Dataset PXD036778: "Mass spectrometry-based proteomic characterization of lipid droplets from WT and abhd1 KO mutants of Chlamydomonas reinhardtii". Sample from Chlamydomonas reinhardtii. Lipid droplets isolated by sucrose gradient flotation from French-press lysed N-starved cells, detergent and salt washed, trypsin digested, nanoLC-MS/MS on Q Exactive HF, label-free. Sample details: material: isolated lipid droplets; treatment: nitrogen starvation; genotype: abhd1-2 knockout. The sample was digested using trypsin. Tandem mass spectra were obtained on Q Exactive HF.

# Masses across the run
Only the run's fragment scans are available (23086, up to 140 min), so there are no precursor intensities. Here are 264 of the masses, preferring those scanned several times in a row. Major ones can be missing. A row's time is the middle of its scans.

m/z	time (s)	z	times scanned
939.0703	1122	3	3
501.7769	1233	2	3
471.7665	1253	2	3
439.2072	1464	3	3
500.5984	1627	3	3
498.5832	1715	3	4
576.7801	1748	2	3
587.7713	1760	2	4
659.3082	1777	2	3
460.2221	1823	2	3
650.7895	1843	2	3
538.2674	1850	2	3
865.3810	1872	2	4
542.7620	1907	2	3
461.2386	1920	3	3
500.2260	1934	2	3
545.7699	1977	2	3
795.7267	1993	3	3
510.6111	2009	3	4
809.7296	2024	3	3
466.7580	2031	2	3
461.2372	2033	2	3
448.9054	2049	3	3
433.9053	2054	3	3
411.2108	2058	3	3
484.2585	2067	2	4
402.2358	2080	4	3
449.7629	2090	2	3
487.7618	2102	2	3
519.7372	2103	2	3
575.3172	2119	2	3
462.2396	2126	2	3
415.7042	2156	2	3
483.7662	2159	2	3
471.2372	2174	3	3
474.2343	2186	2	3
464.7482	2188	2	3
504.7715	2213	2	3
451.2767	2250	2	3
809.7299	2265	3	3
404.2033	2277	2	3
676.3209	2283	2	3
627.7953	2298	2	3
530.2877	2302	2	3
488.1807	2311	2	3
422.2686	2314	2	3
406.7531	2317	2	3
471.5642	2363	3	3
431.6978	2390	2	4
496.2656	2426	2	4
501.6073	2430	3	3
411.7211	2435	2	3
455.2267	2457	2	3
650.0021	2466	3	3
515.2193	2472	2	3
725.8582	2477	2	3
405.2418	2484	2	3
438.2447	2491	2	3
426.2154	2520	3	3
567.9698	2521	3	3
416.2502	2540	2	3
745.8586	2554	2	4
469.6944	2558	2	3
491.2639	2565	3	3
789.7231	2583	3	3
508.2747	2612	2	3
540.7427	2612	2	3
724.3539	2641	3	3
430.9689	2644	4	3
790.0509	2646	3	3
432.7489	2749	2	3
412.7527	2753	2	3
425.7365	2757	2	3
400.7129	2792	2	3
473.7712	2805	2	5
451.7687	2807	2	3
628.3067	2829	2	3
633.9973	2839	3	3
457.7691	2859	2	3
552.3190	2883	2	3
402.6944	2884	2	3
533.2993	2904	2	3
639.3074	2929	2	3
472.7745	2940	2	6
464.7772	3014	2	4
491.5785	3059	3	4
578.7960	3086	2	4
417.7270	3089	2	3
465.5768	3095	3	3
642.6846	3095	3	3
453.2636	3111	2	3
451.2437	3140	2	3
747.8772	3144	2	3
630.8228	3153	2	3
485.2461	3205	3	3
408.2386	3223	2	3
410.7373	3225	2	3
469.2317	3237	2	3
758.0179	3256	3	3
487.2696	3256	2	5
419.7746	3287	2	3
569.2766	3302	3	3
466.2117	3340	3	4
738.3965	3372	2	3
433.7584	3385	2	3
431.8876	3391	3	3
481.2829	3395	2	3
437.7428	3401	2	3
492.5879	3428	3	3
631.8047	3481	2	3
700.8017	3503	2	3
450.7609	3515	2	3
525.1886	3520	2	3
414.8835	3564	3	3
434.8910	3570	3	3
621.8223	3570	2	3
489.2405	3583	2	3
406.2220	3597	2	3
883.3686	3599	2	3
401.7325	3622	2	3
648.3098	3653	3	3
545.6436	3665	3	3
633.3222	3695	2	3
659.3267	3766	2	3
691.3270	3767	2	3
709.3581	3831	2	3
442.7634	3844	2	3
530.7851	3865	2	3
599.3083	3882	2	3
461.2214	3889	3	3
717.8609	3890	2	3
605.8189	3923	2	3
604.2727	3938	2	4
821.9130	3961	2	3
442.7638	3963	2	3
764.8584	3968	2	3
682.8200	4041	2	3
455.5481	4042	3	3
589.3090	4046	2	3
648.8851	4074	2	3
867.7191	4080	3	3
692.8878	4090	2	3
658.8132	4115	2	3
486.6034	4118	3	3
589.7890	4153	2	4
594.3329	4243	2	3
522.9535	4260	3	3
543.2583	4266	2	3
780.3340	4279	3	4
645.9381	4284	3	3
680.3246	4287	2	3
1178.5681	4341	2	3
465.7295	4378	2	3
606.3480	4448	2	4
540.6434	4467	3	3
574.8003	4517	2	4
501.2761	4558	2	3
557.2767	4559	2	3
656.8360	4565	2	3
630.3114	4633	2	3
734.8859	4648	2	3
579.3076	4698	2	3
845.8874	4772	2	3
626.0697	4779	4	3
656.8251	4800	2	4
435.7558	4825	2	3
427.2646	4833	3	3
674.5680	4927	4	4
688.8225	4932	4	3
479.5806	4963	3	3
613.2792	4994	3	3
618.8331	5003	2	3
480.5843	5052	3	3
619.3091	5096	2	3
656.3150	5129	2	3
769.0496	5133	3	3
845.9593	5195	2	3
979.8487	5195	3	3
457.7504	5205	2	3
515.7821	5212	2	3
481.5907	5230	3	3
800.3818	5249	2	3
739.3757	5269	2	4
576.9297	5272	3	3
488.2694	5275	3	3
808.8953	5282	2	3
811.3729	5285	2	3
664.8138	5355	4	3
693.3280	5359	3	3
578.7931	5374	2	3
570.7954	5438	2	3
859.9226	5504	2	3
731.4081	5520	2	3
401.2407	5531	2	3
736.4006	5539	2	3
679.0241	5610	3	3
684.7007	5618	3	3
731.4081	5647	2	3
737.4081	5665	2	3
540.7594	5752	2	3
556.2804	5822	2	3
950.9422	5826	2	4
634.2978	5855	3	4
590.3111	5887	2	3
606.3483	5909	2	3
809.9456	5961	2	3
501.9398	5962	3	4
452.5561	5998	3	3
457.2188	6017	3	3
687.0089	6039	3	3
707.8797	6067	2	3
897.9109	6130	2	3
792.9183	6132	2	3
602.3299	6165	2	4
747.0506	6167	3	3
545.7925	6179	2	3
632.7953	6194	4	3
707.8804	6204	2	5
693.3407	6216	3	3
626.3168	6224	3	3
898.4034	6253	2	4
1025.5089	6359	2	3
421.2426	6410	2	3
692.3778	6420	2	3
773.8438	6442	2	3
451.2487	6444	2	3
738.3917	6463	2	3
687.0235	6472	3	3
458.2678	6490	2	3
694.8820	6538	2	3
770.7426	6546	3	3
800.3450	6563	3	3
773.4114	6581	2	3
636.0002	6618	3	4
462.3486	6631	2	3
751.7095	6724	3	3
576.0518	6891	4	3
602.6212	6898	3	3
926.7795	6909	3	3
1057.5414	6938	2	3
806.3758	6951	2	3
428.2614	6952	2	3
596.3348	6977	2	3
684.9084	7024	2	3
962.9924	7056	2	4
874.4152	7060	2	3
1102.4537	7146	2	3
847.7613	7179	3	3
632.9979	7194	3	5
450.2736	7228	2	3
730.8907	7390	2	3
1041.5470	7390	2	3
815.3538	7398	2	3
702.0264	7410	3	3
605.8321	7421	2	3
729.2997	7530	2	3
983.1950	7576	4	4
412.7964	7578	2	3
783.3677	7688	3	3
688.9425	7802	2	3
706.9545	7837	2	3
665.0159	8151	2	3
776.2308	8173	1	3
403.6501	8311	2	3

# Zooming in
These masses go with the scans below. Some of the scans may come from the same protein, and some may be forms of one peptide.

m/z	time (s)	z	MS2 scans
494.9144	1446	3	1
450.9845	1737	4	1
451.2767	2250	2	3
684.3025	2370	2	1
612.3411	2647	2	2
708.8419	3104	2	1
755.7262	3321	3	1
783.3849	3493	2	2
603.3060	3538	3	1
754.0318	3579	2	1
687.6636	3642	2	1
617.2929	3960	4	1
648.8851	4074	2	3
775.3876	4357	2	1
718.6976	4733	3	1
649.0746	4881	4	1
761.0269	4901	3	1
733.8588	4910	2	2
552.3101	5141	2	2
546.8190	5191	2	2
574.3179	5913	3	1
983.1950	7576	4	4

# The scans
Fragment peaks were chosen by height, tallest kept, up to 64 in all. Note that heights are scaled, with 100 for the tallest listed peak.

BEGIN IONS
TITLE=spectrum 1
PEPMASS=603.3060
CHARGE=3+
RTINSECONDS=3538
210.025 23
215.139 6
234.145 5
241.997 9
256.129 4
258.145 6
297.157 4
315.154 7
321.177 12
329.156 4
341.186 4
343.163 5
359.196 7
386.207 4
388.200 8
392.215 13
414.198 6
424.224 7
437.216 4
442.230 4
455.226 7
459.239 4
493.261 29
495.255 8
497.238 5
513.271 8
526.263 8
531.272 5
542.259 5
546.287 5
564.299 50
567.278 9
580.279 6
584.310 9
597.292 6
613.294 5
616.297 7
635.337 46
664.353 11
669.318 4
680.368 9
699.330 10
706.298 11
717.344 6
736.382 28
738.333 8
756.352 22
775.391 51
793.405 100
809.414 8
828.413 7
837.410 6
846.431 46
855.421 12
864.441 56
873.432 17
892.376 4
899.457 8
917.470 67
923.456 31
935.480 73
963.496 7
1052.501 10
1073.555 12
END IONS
Fragment annotation: y9 = 793.41, y11 = 935.48, y11-H2O = 917.47, y10 = 864.44, y9-H2O = 775.39, y6 = 564.30, y7 = 635.34, y10-H2O = 846.43, y5 = 493.26, y8 = 736.38, b9-H2O = 756.35, b10 = 873.43, y4 = 392.22, y3 = 321.18, y13-H2O = 1073.56, b10-H2O = 855.42, b8-H2O = 699.33, b7-H2O = 584.31, y9-H2O^2+ = 388.20, b6-H2O = 513.27, b4 = 359.20, b8 = 717.34, b3 = 258.15, internal-IT = 215.14, internal-ADGV = 343.16, y2 = 234.15, y13^2+ = 546.29, b4-H2O = 341.19, y11-H2O^2+ = 459.24, b5-H2O = 442.23
Plausible peptides:
1) SGITTAADGVAAGTAATASSK 99%

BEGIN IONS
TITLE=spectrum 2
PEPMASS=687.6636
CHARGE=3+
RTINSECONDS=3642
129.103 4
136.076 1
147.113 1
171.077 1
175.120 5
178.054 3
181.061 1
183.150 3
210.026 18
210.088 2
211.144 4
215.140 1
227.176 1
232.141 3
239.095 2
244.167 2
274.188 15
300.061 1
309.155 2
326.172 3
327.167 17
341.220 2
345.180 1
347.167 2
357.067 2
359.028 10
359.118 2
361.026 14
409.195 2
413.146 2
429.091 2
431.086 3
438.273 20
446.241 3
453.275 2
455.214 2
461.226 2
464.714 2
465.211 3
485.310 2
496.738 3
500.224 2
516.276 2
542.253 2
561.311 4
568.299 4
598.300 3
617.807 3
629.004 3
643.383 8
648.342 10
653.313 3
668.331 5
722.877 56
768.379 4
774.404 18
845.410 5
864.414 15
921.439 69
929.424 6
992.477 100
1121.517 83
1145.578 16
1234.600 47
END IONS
Fragment annotation: y11 = 992.48, y12 = 1121.52, y10 = 921.44, y15^2+ = 722.88, y13 = 1234.60, y9 = 864.41, y7 = 648.34, y1 = 175.12, y6 = 561.31, internal-PL = 211.14, y13^2+ = 617.81, internal-PL-CO = 183.15, y11^2+ = 496.74, internal-DPL = 326.17, internal-EDPL = 455.21, internal-PLLE = 453.28, y10^2+ = 461.23, internal-LL = 227.18
Plausible peptides:
1) ESGVEDPLLEAGSESGGGSKR 90%

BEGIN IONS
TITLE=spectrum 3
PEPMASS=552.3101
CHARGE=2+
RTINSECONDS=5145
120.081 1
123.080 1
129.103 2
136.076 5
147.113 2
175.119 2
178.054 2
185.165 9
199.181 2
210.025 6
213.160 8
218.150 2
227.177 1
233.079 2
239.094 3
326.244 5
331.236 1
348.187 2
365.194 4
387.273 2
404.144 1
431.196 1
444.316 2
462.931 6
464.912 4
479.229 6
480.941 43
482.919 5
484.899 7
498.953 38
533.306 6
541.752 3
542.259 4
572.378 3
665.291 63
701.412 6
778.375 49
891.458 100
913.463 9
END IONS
Fragment annotation: y9 = 891.46, y7 = 665.29, y8 = 778.38, a2 = 185.17, b2 = 213.16, y5 = 479.23, b3 = 326.24, internal-LL-CO = 199.18, y1-H2O = 129.10, y4 = 348.19, y1 = 147.11, internal-LL = 227.18, internal-LGEM = 431.20
Plausible peptides:
1) LVLLGEMGSGK 99%

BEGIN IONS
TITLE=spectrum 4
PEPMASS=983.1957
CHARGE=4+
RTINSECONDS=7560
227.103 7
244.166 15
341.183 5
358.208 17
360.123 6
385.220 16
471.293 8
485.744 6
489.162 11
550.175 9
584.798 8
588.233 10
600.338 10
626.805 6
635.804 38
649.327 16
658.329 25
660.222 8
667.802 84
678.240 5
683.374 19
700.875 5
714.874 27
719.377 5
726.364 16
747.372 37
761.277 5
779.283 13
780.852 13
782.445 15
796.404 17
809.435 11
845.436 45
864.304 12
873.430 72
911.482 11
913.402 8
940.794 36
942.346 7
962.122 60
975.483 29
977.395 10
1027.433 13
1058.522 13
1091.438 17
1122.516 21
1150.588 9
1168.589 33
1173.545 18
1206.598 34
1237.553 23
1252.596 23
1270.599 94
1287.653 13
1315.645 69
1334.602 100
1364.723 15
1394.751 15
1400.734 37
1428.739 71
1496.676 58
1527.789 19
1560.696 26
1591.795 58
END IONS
Fragment annotation: none made
Plausible peptides: unidentified

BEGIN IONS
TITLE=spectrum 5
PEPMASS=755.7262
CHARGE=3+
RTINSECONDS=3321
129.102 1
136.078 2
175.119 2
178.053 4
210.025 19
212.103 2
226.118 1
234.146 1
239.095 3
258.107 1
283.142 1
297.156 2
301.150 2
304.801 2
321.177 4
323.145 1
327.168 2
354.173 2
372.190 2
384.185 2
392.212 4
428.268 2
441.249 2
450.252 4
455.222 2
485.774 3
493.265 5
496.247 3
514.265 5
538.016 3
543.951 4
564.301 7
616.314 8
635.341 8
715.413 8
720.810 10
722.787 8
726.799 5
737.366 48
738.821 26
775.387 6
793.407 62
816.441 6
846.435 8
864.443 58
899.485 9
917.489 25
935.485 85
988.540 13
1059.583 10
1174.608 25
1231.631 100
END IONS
Compared with scan 1, the neutral mass is about 457.26 Da heavier. Shared peaks include that scan's y3, y4, y5, y6, y7, y9, y10 and y11. Moved by the same mass: scan 1's b3 to 715.41 (b7 here), b8 to 1174.61 (b12 here).
Fragment annotation: b13 = 1231.63, y11 = 935.49, y9 = 793.41, y10 = 864.44, b12 = 1174.61, b10 = 988.54, b11 = 1059.58, b9-H2O = 899.49, b7 = 715.41, y10-H2O = 846.44, y7 = 635.34, b13^2+ = 616.31, y6 = 564.30, y9-H2O = 775.39, y5 = 493.27, b9-H2O^2+ = 450.25, y4 = 392.21, y3 = 321.18, b10-H2O^2+ = 485.77, b4-NH3 = 441.25, internal-AAGT = 301.15, y1-H2O = 129.10, internal-AAD = 258.11, y2 = 234.15
Plausible peptides:
1) VTTRSGITTAADGVAAGTAATASSK 99%

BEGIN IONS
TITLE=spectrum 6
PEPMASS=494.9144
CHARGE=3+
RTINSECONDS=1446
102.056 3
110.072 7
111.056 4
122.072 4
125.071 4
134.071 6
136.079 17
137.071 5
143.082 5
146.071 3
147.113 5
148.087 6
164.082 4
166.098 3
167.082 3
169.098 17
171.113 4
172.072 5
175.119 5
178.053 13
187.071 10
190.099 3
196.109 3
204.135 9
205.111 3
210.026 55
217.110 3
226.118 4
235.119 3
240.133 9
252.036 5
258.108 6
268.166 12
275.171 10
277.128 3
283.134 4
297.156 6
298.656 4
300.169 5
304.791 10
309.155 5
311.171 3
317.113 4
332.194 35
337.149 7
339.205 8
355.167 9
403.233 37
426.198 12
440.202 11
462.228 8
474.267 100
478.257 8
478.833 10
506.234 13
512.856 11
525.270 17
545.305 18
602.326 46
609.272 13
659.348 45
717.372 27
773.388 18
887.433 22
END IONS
Fragment annotation: y6 = 474.27, y8 = 602.33, y9 = 659.35, y5 = 403.23, y4 = 332.19, y13 = 887.43, y7 = 545.31, y11 = 773.39, internal-AP = 169.10, b6 = 525.27, internal-PAV = 268.17, b5 = 426.20, y3 = 275.17, b2 = 187.07, internal-APA = 240.13, b4 = 355.17, y2 = 204.14, internal-APAV = 339.21, b4-H2O = 337.15, b3 = 258.11, internal-GGG = 172.07, internal-AA = 143.08, y1 = 147.11, internal-AV = 171.11
Plausible peptides:
1) ADAPAVAGGGGGGAAAGAGK 99%

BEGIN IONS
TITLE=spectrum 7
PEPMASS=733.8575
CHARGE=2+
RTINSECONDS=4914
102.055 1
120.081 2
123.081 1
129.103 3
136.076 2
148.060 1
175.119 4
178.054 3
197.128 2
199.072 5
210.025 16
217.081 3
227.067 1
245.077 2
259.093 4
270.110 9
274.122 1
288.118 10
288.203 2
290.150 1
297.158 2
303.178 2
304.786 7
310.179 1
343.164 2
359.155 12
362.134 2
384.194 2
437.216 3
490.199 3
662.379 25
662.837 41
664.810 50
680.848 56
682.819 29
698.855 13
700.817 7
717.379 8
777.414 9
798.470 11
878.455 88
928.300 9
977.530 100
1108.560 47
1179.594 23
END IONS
Fragment annotation: y9 = 977.53, y8 = 878.46, y10 = 1108.56, y6 = 662.38, y11 = 1179.59, b4 = 359.16, b3 = 288.12, b3-H2O = 270.11, y7 = 777.41, b2-H2O = 199.07, y1 = 175.12, b2 = 217.08, b5 = 490.20, internal-AAM = 274.12
Plausible peptides:
1) DTAAMVTDTIATTR 90%

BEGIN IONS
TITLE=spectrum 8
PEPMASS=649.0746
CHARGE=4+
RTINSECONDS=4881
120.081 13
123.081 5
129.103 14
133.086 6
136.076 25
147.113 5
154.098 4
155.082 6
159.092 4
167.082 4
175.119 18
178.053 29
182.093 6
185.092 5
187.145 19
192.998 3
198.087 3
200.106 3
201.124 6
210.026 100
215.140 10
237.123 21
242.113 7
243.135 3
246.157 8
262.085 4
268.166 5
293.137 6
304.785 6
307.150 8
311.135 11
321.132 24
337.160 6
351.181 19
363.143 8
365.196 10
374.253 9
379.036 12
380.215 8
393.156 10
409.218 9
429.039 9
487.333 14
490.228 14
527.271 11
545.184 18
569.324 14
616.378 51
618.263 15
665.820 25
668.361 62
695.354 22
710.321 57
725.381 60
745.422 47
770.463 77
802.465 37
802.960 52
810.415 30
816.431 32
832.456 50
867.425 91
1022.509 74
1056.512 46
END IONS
Fragment annotation: b12-H2O^2+ = 668.36, b13-H2O^2+ = 725.38, y5 = 616.38, y7 = 832.46, y6 = 745.42, immonium Y = 136.08, y1 = 175.12, y4 = 487.33, immonium F = 120.08, y3 = 374.25, y2 = 246.16, b2-H2O = 182.09, b2 = 200.11
Plausible peptides:
1) QATYTTTRLGIFNM(+15.99)M(+15.99)SEELKAR 90%

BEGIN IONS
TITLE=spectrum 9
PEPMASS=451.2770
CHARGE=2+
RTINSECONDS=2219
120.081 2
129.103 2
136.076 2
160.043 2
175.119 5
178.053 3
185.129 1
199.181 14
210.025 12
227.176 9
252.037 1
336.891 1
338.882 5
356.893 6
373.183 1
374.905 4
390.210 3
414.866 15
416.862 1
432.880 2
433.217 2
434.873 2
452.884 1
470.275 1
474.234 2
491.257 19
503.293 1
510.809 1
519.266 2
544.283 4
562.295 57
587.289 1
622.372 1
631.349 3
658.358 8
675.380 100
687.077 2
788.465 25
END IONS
Fragment annotation: y6 = 675.38, y5 = 562.30, y7 = 788.47, y4 = 491.26, a2 = 199.18, b2 = 227.18, y6-NH3 = 658.36, y1 = 175.12, y5-H2O = 544.28, y3 = 390.21, y4-NH3 = 474.23, y3-NH3 = 373.18, internal-IA = 185.13
Plausible peptides:
1) ILIATTNR 99%

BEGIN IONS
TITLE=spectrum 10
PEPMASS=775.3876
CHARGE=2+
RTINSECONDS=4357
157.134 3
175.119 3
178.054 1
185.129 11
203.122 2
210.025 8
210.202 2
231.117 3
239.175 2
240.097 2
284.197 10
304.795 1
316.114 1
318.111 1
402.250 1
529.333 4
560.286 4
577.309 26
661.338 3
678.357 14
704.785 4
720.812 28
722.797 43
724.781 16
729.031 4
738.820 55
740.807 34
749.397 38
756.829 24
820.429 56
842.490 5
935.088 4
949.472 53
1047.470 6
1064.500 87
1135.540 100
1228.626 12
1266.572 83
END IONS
Fragment annotation: y11 = 1135.54, y10 = 1064.50, y12 = 1266.57, y8 = 820.43, y9 = 949.47, y7 = 749.40, y5 = 577.31, y6 = 678.36, b2 = 185.13, b3 = 284.20, y10-NH3 = 1047.47, y5-NH3 = 560.29, a2 = 157.13, y1 = 175.12, internal-VM = 231.12, internal-VM-CO = 203.12, internal-ADE = 316.11, internal-MAD = 318.11
Plausible peptides:
1) ALVMADEAATPYAAR 99%

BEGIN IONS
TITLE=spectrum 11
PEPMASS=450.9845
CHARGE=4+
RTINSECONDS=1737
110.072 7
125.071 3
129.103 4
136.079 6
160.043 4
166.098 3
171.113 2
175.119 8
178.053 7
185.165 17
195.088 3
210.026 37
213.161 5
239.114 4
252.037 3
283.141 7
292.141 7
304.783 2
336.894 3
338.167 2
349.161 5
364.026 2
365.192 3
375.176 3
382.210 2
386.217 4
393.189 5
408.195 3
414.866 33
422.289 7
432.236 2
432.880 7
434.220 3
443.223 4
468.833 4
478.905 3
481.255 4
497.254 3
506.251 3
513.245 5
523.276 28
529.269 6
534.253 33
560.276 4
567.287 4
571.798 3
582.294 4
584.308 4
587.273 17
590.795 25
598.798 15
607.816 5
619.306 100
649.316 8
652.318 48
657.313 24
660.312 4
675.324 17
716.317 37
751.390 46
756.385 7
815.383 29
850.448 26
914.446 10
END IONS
Fragment annotation: y5-CH4SO = 652.32, y6-CH4SO = 751.39, y5 = 716.32, y6 = 815.38, y4-CH4SO = 523.28, y4 = 587.27, a2 = 185.17, y10^2+ = 598.80, y7 = 914.45, y1 = 175.12, y11^2+ = 649.32, immonium H = 110.07, internal-PGQ = 283.14, internal-PGH = 292.14, b2 = 213.16, internal-PGHT = 393.19, y8-NH3^2+ = 513.25, y3-CH4SO = 386.22, y6^2+ = 408.20, y12^3+ = 478.91, internal-PGQV = 382.21
Plausible peptides:
1) VLPGHTPGQVVEHM(+15.99)QR 98%

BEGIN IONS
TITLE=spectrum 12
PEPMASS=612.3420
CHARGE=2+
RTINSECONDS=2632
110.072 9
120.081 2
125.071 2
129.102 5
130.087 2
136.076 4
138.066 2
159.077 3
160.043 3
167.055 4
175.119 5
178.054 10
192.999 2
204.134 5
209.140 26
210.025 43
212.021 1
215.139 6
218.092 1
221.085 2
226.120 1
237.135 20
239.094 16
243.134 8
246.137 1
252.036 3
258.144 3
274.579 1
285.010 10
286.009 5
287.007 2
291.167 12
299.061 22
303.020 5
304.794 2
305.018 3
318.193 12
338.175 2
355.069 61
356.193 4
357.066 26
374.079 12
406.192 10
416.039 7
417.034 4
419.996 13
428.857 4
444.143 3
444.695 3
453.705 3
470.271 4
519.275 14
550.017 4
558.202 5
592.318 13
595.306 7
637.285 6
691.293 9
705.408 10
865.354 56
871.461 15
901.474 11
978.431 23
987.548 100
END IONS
Fragment annotation: y9 = 987.55, a2 = 209.14, b2 = 237.14, y8-NH3 = 871.46, y5 = 519.28, b5 = 592.32, y3 = 291.17, b3-H2O = 318.19, y4 = 406.19, b6 = 705.41, immonium H = 110.07, y2 = 204.13, y1-H2O = 129.10, internal-VQQ = 356.19, y1-NH3 = 130.09
Plausible peptides:
1) HVVQQLLDSGK 99%

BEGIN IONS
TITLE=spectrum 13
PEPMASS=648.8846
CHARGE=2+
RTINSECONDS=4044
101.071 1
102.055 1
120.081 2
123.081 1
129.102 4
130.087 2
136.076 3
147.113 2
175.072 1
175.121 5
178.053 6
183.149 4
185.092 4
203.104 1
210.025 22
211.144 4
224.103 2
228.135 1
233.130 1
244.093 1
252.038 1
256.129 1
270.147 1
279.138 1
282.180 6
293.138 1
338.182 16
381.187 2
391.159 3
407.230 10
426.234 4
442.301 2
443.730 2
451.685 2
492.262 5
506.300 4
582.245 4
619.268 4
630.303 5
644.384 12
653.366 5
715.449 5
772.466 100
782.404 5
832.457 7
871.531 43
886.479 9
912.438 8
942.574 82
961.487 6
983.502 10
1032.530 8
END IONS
Fragment annotation: y7 = 772.47, y9 = 942.57, y8 = 871.53, internal-PLA = 282.18, b8 = 653.37, y6 = 715.45, b9 = 782.40, b5 = 426.23, internal-PL-CO = 183.15, internal-PL = 211.14, internal-SP = 185.09, y1-H2O = 129.10, y1-NH3 = 130.09, y1 = 147.11, b3-H2O = 224.10, internal-AVG = 228.14, immonium E = 102.06
Plausible peptides:
1) GSPLAVGAEIVRK 99%

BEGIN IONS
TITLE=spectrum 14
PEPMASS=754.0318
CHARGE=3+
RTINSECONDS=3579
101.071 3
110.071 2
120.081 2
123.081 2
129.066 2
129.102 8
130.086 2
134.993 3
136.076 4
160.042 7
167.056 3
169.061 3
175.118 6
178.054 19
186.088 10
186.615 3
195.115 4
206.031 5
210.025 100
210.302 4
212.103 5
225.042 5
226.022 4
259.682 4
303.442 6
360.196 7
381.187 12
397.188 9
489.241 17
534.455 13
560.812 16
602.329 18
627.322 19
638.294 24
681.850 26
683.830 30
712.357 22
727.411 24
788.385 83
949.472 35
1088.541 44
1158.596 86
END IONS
Fragment annotation: y11 = 1158.60, y7 = 788.39, y12-H2O^2+ = 627.32, y5 = 602.33, y4 = 489.24, b2 = 186.09, b4 = 397.19, y3 = 360.20, y1 = 175.12, b2-NH3 = 169.06, a1 = 101.07
Plausible peptides:
1) QGNPNM(+15.99)IM(+15.99)ALAGNKADLEGQR 90%

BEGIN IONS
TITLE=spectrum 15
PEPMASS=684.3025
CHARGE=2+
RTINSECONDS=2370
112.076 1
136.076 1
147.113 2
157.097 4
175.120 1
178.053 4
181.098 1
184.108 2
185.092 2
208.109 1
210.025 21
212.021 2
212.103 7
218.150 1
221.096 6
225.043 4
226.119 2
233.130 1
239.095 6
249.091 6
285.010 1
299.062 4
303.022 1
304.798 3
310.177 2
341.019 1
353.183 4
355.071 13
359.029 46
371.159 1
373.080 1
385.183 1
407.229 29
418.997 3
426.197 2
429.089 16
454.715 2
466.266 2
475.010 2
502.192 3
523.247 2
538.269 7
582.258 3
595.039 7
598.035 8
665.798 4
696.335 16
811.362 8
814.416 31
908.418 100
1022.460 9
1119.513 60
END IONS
Fragment annotation: y8 = 908.42, y10 = 1119.51, y3 = 407.23, y6 = 696.34, y9 = 1022.46, y7 = 811.36, y4 = 538.27, internal-PN = 212.10, a2 = 221.10, b2 = 249.09, internal-PN-CO = 184.11, y8^2+ = 454.72, y1 = 147.11, b2-CH4SO = 185.09, y2 = 310.18, internal-PDGT = 371.16, immonium Y = 136.08
Plausible peptides:
1) M(+15.99)TPNPDGTMPYK 99%

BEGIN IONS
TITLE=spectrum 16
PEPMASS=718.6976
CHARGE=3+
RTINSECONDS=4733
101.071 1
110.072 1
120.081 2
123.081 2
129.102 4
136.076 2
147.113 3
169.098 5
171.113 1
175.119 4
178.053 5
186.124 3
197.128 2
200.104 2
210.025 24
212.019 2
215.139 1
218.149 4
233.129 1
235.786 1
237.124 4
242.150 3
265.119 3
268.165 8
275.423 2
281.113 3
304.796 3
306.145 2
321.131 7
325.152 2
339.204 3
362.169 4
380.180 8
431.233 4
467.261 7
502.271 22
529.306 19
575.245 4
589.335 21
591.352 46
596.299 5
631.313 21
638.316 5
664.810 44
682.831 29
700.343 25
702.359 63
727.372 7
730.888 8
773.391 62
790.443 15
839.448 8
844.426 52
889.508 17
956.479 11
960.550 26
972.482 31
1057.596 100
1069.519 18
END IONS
Fragment annotation: y7 = 702.36, y8 = 773.39, y9 = 844.43, y10 = 972.48, b13-NH3^2+ = 682.83, y5 = 502.27, y6 = 631.31, b10 = 1069.52, y4 = 431.23, y1 = 175.12, immonium Q = 101.07, b2 = 171.11
Plausible peptides:
1) IGKPDATQEELQAAAEAANAR 99%

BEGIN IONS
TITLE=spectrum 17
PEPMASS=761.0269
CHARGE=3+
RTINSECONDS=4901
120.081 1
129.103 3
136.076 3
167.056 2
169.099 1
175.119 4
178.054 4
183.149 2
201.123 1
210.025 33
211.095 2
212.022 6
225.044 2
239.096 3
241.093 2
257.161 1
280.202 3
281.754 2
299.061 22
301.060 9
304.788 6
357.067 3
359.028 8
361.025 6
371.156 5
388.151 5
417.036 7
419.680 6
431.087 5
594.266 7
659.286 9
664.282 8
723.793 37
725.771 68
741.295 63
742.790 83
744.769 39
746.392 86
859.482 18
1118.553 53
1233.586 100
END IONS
Fragment annotation: y11 = 1233.59, y6 = 746.39, b8 = 741.30, y10 = 1118.55, y7 = 859.48, b7 = 594.27, b9^2+ = 419.68, b8^2+ = 371.16, y1 = 175.12
Plausible peptides:
1) SPGGHASM(+15.99)PPIDGSDIGTQVWR 90%

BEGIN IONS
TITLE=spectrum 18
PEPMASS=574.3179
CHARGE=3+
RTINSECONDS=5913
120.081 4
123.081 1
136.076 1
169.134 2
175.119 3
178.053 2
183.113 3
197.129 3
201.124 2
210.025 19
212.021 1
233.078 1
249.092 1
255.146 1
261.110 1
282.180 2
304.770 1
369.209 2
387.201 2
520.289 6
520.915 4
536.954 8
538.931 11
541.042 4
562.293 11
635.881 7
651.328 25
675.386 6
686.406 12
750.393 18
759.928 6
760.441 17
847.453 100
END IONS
Relative to scan 9, this peptide measures about 819.39 Da heavier. The peaks in common include scan 9's y1, y5 and y6.
Fragment annotation: y12^2+ = 686.41, y5 = 562.29, y11^2+ = 635.88, y6 = 675.39, immonium F = 120.08, y1 = 175.12
Plausible peptides:
1) SDFTVNRILIATTNR 90%

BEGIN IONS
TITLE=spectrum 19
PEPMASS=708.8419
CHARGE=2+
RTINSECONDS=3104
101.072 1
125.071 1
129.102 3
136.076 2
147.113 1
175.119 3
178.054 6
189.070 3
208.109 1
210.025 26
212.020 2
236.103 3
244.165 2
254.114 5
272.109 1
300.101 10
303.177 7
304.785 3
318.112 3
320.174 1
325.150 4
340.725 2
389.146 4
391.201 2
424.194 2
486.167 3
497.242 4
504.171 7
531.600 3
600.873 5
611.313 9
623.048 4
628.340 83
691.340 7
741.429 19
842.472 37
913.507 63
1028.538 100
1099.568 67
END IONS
Fragment annotation: y9 = 1028.54, y5 = 628.34, y10 = 1099.57, y8 = 913.51, y7 = 842.47, y6 = 741.43, b2-H2O = 300.10, y5-NH3 = 611.31, b4 = 504.17, y2 = 303.18, b2-CH4SO = 254.11, b3 = 389.15, b3-CH4SO = 325.15, b4-H2O = 486.17, y1 = 175.12, b2 = 318.11, immonium Q = 101.07
Plausible peptides:
1) (+42.01)-M(+15.99)QADATLPVEQR 85%

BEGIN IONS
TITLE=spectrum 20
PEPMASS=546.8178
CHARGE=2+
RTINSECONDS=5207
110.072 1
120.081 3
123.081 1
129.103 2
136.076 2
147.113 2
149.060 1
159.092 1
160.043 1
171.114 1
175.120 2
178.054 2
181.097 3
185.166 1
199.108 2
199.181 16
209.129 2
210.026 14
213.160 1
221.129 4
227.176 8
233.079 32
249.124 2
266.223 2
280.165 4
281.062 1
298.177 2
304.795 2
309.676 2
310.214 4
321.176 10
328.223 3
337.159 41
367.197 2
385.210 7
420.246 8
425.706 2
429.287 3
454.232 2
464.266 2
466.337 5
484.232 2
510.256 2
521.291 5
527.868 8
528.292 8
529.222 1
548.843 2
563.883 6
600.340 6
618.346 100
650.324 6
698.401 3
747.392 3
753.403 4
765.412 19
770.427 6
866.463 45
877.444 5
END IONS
Fragment annotation: y6 = 618.35, y8 = 866.46, y7 = 765.41, a2 = 199.18, y3 = 321.18, y4 = 420.25, b2 = 227.18, internal-PTVS = 385.21, y6-H2O = 600.34, y5 = 521.29, b3-H2O = 310.21, internal-PTV-H2O = 280.17, internal-TF-CO = 221.13, b3 = 328.22, immonium F = 120.08, internal-PT-H2O = 181.10, y1-H2O = 129.10, y6^2+ = 309.68, internal-PTV = 298.18, internal-TF = 249.12, internal-PT = 199.11, y1 = 147.11, internal-PT-CO = 171.11
Plausible peptides:
1) LLTFPTVSSK 99%

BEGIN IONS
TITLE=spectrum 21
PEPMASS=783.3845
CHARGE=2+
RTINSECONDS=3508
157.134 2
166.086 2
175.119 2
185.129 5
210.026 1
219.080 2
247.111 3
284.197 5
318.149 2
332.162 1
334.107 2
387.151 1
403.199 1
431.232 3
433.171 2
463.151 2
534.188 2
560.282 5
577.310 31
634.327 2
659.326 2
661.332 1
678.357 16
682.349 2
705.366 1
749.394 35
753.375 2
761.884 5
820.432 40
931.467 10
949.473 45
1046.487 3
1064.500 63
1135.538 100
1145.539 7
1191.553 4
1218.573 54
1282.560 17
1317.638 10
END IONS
Relative to scan 10, the neutral mass is about 15.99 Da heavier. The peaks in common include scan 10's y1, y5, y6, y7, y8, y9, y10 and y11.
Fragment annotation: y11 = 1135.54, y10 = 1064.50, y12-CH4SO = 1218.57, y9 = 949.47, y8 = 820.43, y7 = 749.39, y5 = 577.31, y6 = 678.36, y9-H2O = 931.47, y13-CH4SO = 1317.64, y5-NH3 = 560.28, b3 = 284.20, b2 = 185.13, y10-H2O = 1046.49, b4 = 431.23, internal-VM(+15.99) = 247.11, a2 = 157.13, internal-M(+15.99)AD = 334.11, internal-M(+15.99)A = 219.08, internal-M(+15.99)ADE = 463.15, y1 = 175.12, b8-CH4SO = 753.38, internal-VM(+15.99)A = 318.15, internal-ADEA = 387.15, internal-PYA = 332.16, internal-PYAA = 403.20, y6-NH3 = 661.33
Plausible peptides:
1) ALVM(+15.99)ADEAATPYAAR 99%

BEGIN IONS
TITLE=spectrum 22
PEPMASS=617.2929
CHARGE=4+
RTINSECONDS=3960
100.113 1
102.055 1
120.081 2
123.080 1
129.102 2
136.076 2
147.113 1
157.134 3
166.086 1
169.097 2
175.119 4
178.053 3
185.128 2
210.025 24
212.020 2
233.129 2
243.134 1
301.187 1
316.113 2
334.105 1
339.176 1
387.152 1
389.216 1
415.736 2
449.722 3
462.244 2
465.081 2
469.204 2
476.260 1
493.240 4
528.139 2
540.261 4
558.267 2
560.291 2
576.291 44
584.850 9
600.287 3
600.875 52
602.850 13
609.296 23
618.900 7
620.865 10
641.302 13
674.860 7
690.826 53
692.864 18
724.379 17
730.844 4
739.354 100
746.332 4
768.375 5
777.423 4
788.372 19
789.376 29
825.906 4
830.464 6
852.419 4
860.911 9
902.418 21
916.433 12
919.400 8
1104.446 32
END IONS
Fragment annotation: y12^2+ = 739.35, y11^2+ = 690.83, y4 = 576.29, y10^2+ = 609.30, y16-H2O^2+ = 916.43, y15^2+ = 860.91, y7 = 919.40, y1 = 175.12, b7 = 746.33, y12^3+ = 493.24, y12-NH3^2+ = 730.84, y10-H2O^2+ = 600.29, a2 = 157.13, b2 = 185.13, immonium Y = 136.08, internal-YAAR = 462.24, internal-ADE = 316.11, internal-ADEA = 387.15, internal-M(+15.99)AD = 334.11, immonium E = 102.06
Plausible peptides:
1) ALVM(+15.99)ADEAATPYAARPMDHYTR 90%

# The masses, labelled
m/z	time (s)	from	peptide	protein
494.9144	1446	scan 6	ADAPAVAGGGGGGAAAGAGK	3-beta hydroxysteroid dehydrogenase/isomerase domain-containing protein (A8J664)
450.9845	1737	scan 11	VLPGHTPGQVVEHM(+15.99)QR	Peptidase M20 dimerisation domain-containing protein (A8IKB4)
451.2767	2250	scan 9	ILIATTNR	3-beta hydroxysteroid dehydrogenase/isomerase domain-containing protein (A8J664)
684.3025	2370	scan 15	M(+15.99)TPNPDGTMPYK	Mitochondrial substrate carrier protein (A0A2K3CVN0)
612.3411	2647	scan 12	HVVQQLLDSGK	3-beta hydroxysteroid dehydrogenase/isomerase domain-containing protein (A8J664)
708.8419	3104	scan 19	(+42.01)-M(+15.99)QADATLPVEQR	Mitochondrial substrate carrier protein (A0A2K3CVN0)
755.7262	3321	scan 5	VTTRSGITTAADGVAAGTAATASSK	3-beta hydroxysteroid dehydrogenase/isomerase domain-containing protein (A8J664)
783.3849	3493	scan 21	ALVM(+15.99)ADEAATPYAAR	3-beta hydroxysteroid dehydrogenase/isomerase domain-containing protein (A8J664)
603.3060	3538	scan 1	SGITTAADGVAAGTAATASSK	3-beta hydroxysteroid dehydrogenase/isomerase domain-containing protein (A8J664)
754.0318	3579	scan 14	QGNPNM(+15.99)IM(+15.99)ALAGNKADLEGQR	Uncharacterized protein (A8J6A0)
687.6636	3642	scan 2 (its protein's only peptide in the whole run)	ESGVEDPLLEAGSESGGGSKR	EamA domain-containing protein (A0A2K3CW80) (rests on one peptide)
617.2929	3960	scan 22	ALVM(+15.99)ADEAATPYAARPMDHYTR	3-beta hydroxysteroid dehydrogenase/isomerase domain-containing protein (A8J664)
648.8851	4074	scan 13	GSPLAVGAEIVRK	Mitochondrial substrate carrier protein (A0A2K3CVN0)
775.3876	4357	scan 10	ALVMADEAATPYAAR	3-beta hydroxysteroid dehydrogenase/isomerase domain-containing protein (A8J664)
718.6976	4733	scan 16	IGKPDATQEELQAAAEAANAR	MDR-like ABC transporter (A0A2K3CQM8)
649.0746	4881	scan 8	QATYTTTRLGIFNM(+15.99)M(+15.99)SEELKAR	Mitochondrial substrate carrier protein (A0A2K3CVN0)
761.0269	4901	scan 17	SPGGHASM(+15.99)PPIDGSDIGTQVWR	Peptidase M20 dimerisation domain-containing protein (A8IKB4)
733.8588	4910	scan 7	DTAAMVTDTIATTR	Peptidase M20 dimerisation domain-containing protein (A8IKB4)
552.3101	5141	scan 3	LVLLGEMGSGK	Uncharacterized protein (A8J6A0)
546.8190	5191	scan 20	LLTFPTVSSK	Peptidase M20 dimerisation domain-containing protein (A8IKB4)
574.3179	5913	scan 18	SDFTVNRILIATTNR	3-beta hydroxysteroid dehydrogenase/isomerase domain-containing protein (A8J664)
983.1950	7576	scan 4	no label	-

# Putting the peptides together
- Scans 1, 5, 6, 9, 10, 12, 18, 21 and 22: 8 peptides of 3-beta hydroxysteroid dehydrogenase/isomerase domain-containing protein (CHLRE_12g518650v5, A8J664). These scans cover residues 2-26, 43-53, 149-170, 330-344 and 379-398 of its 401 residues.
- Scans 3 and 14: 2 peptides of Uncharacterized protein (CHLRE_12g517400v5, A8J6A0). These scans cover residues 16-26 and 112-132 of its 202 residues.
- Scans 7, 11, 17 and 20: 4 peptides of Peptidase M20 dimerisation domain-containing protein (CHLRE_12g508500v5, A8IKB4). These scans cover residues 57-66, 262-283, 346-359 and 381-396 of its 537 residues.
- Scans 8, 13, 15 and 19: 4 peptides of Mitochondrial substrate carrier protein (CHLRE_16g672650v5, A0A2K3CVN0). These scans cover residues 23-35, 52-73, 109-120 and 212-223 of its 275 residues.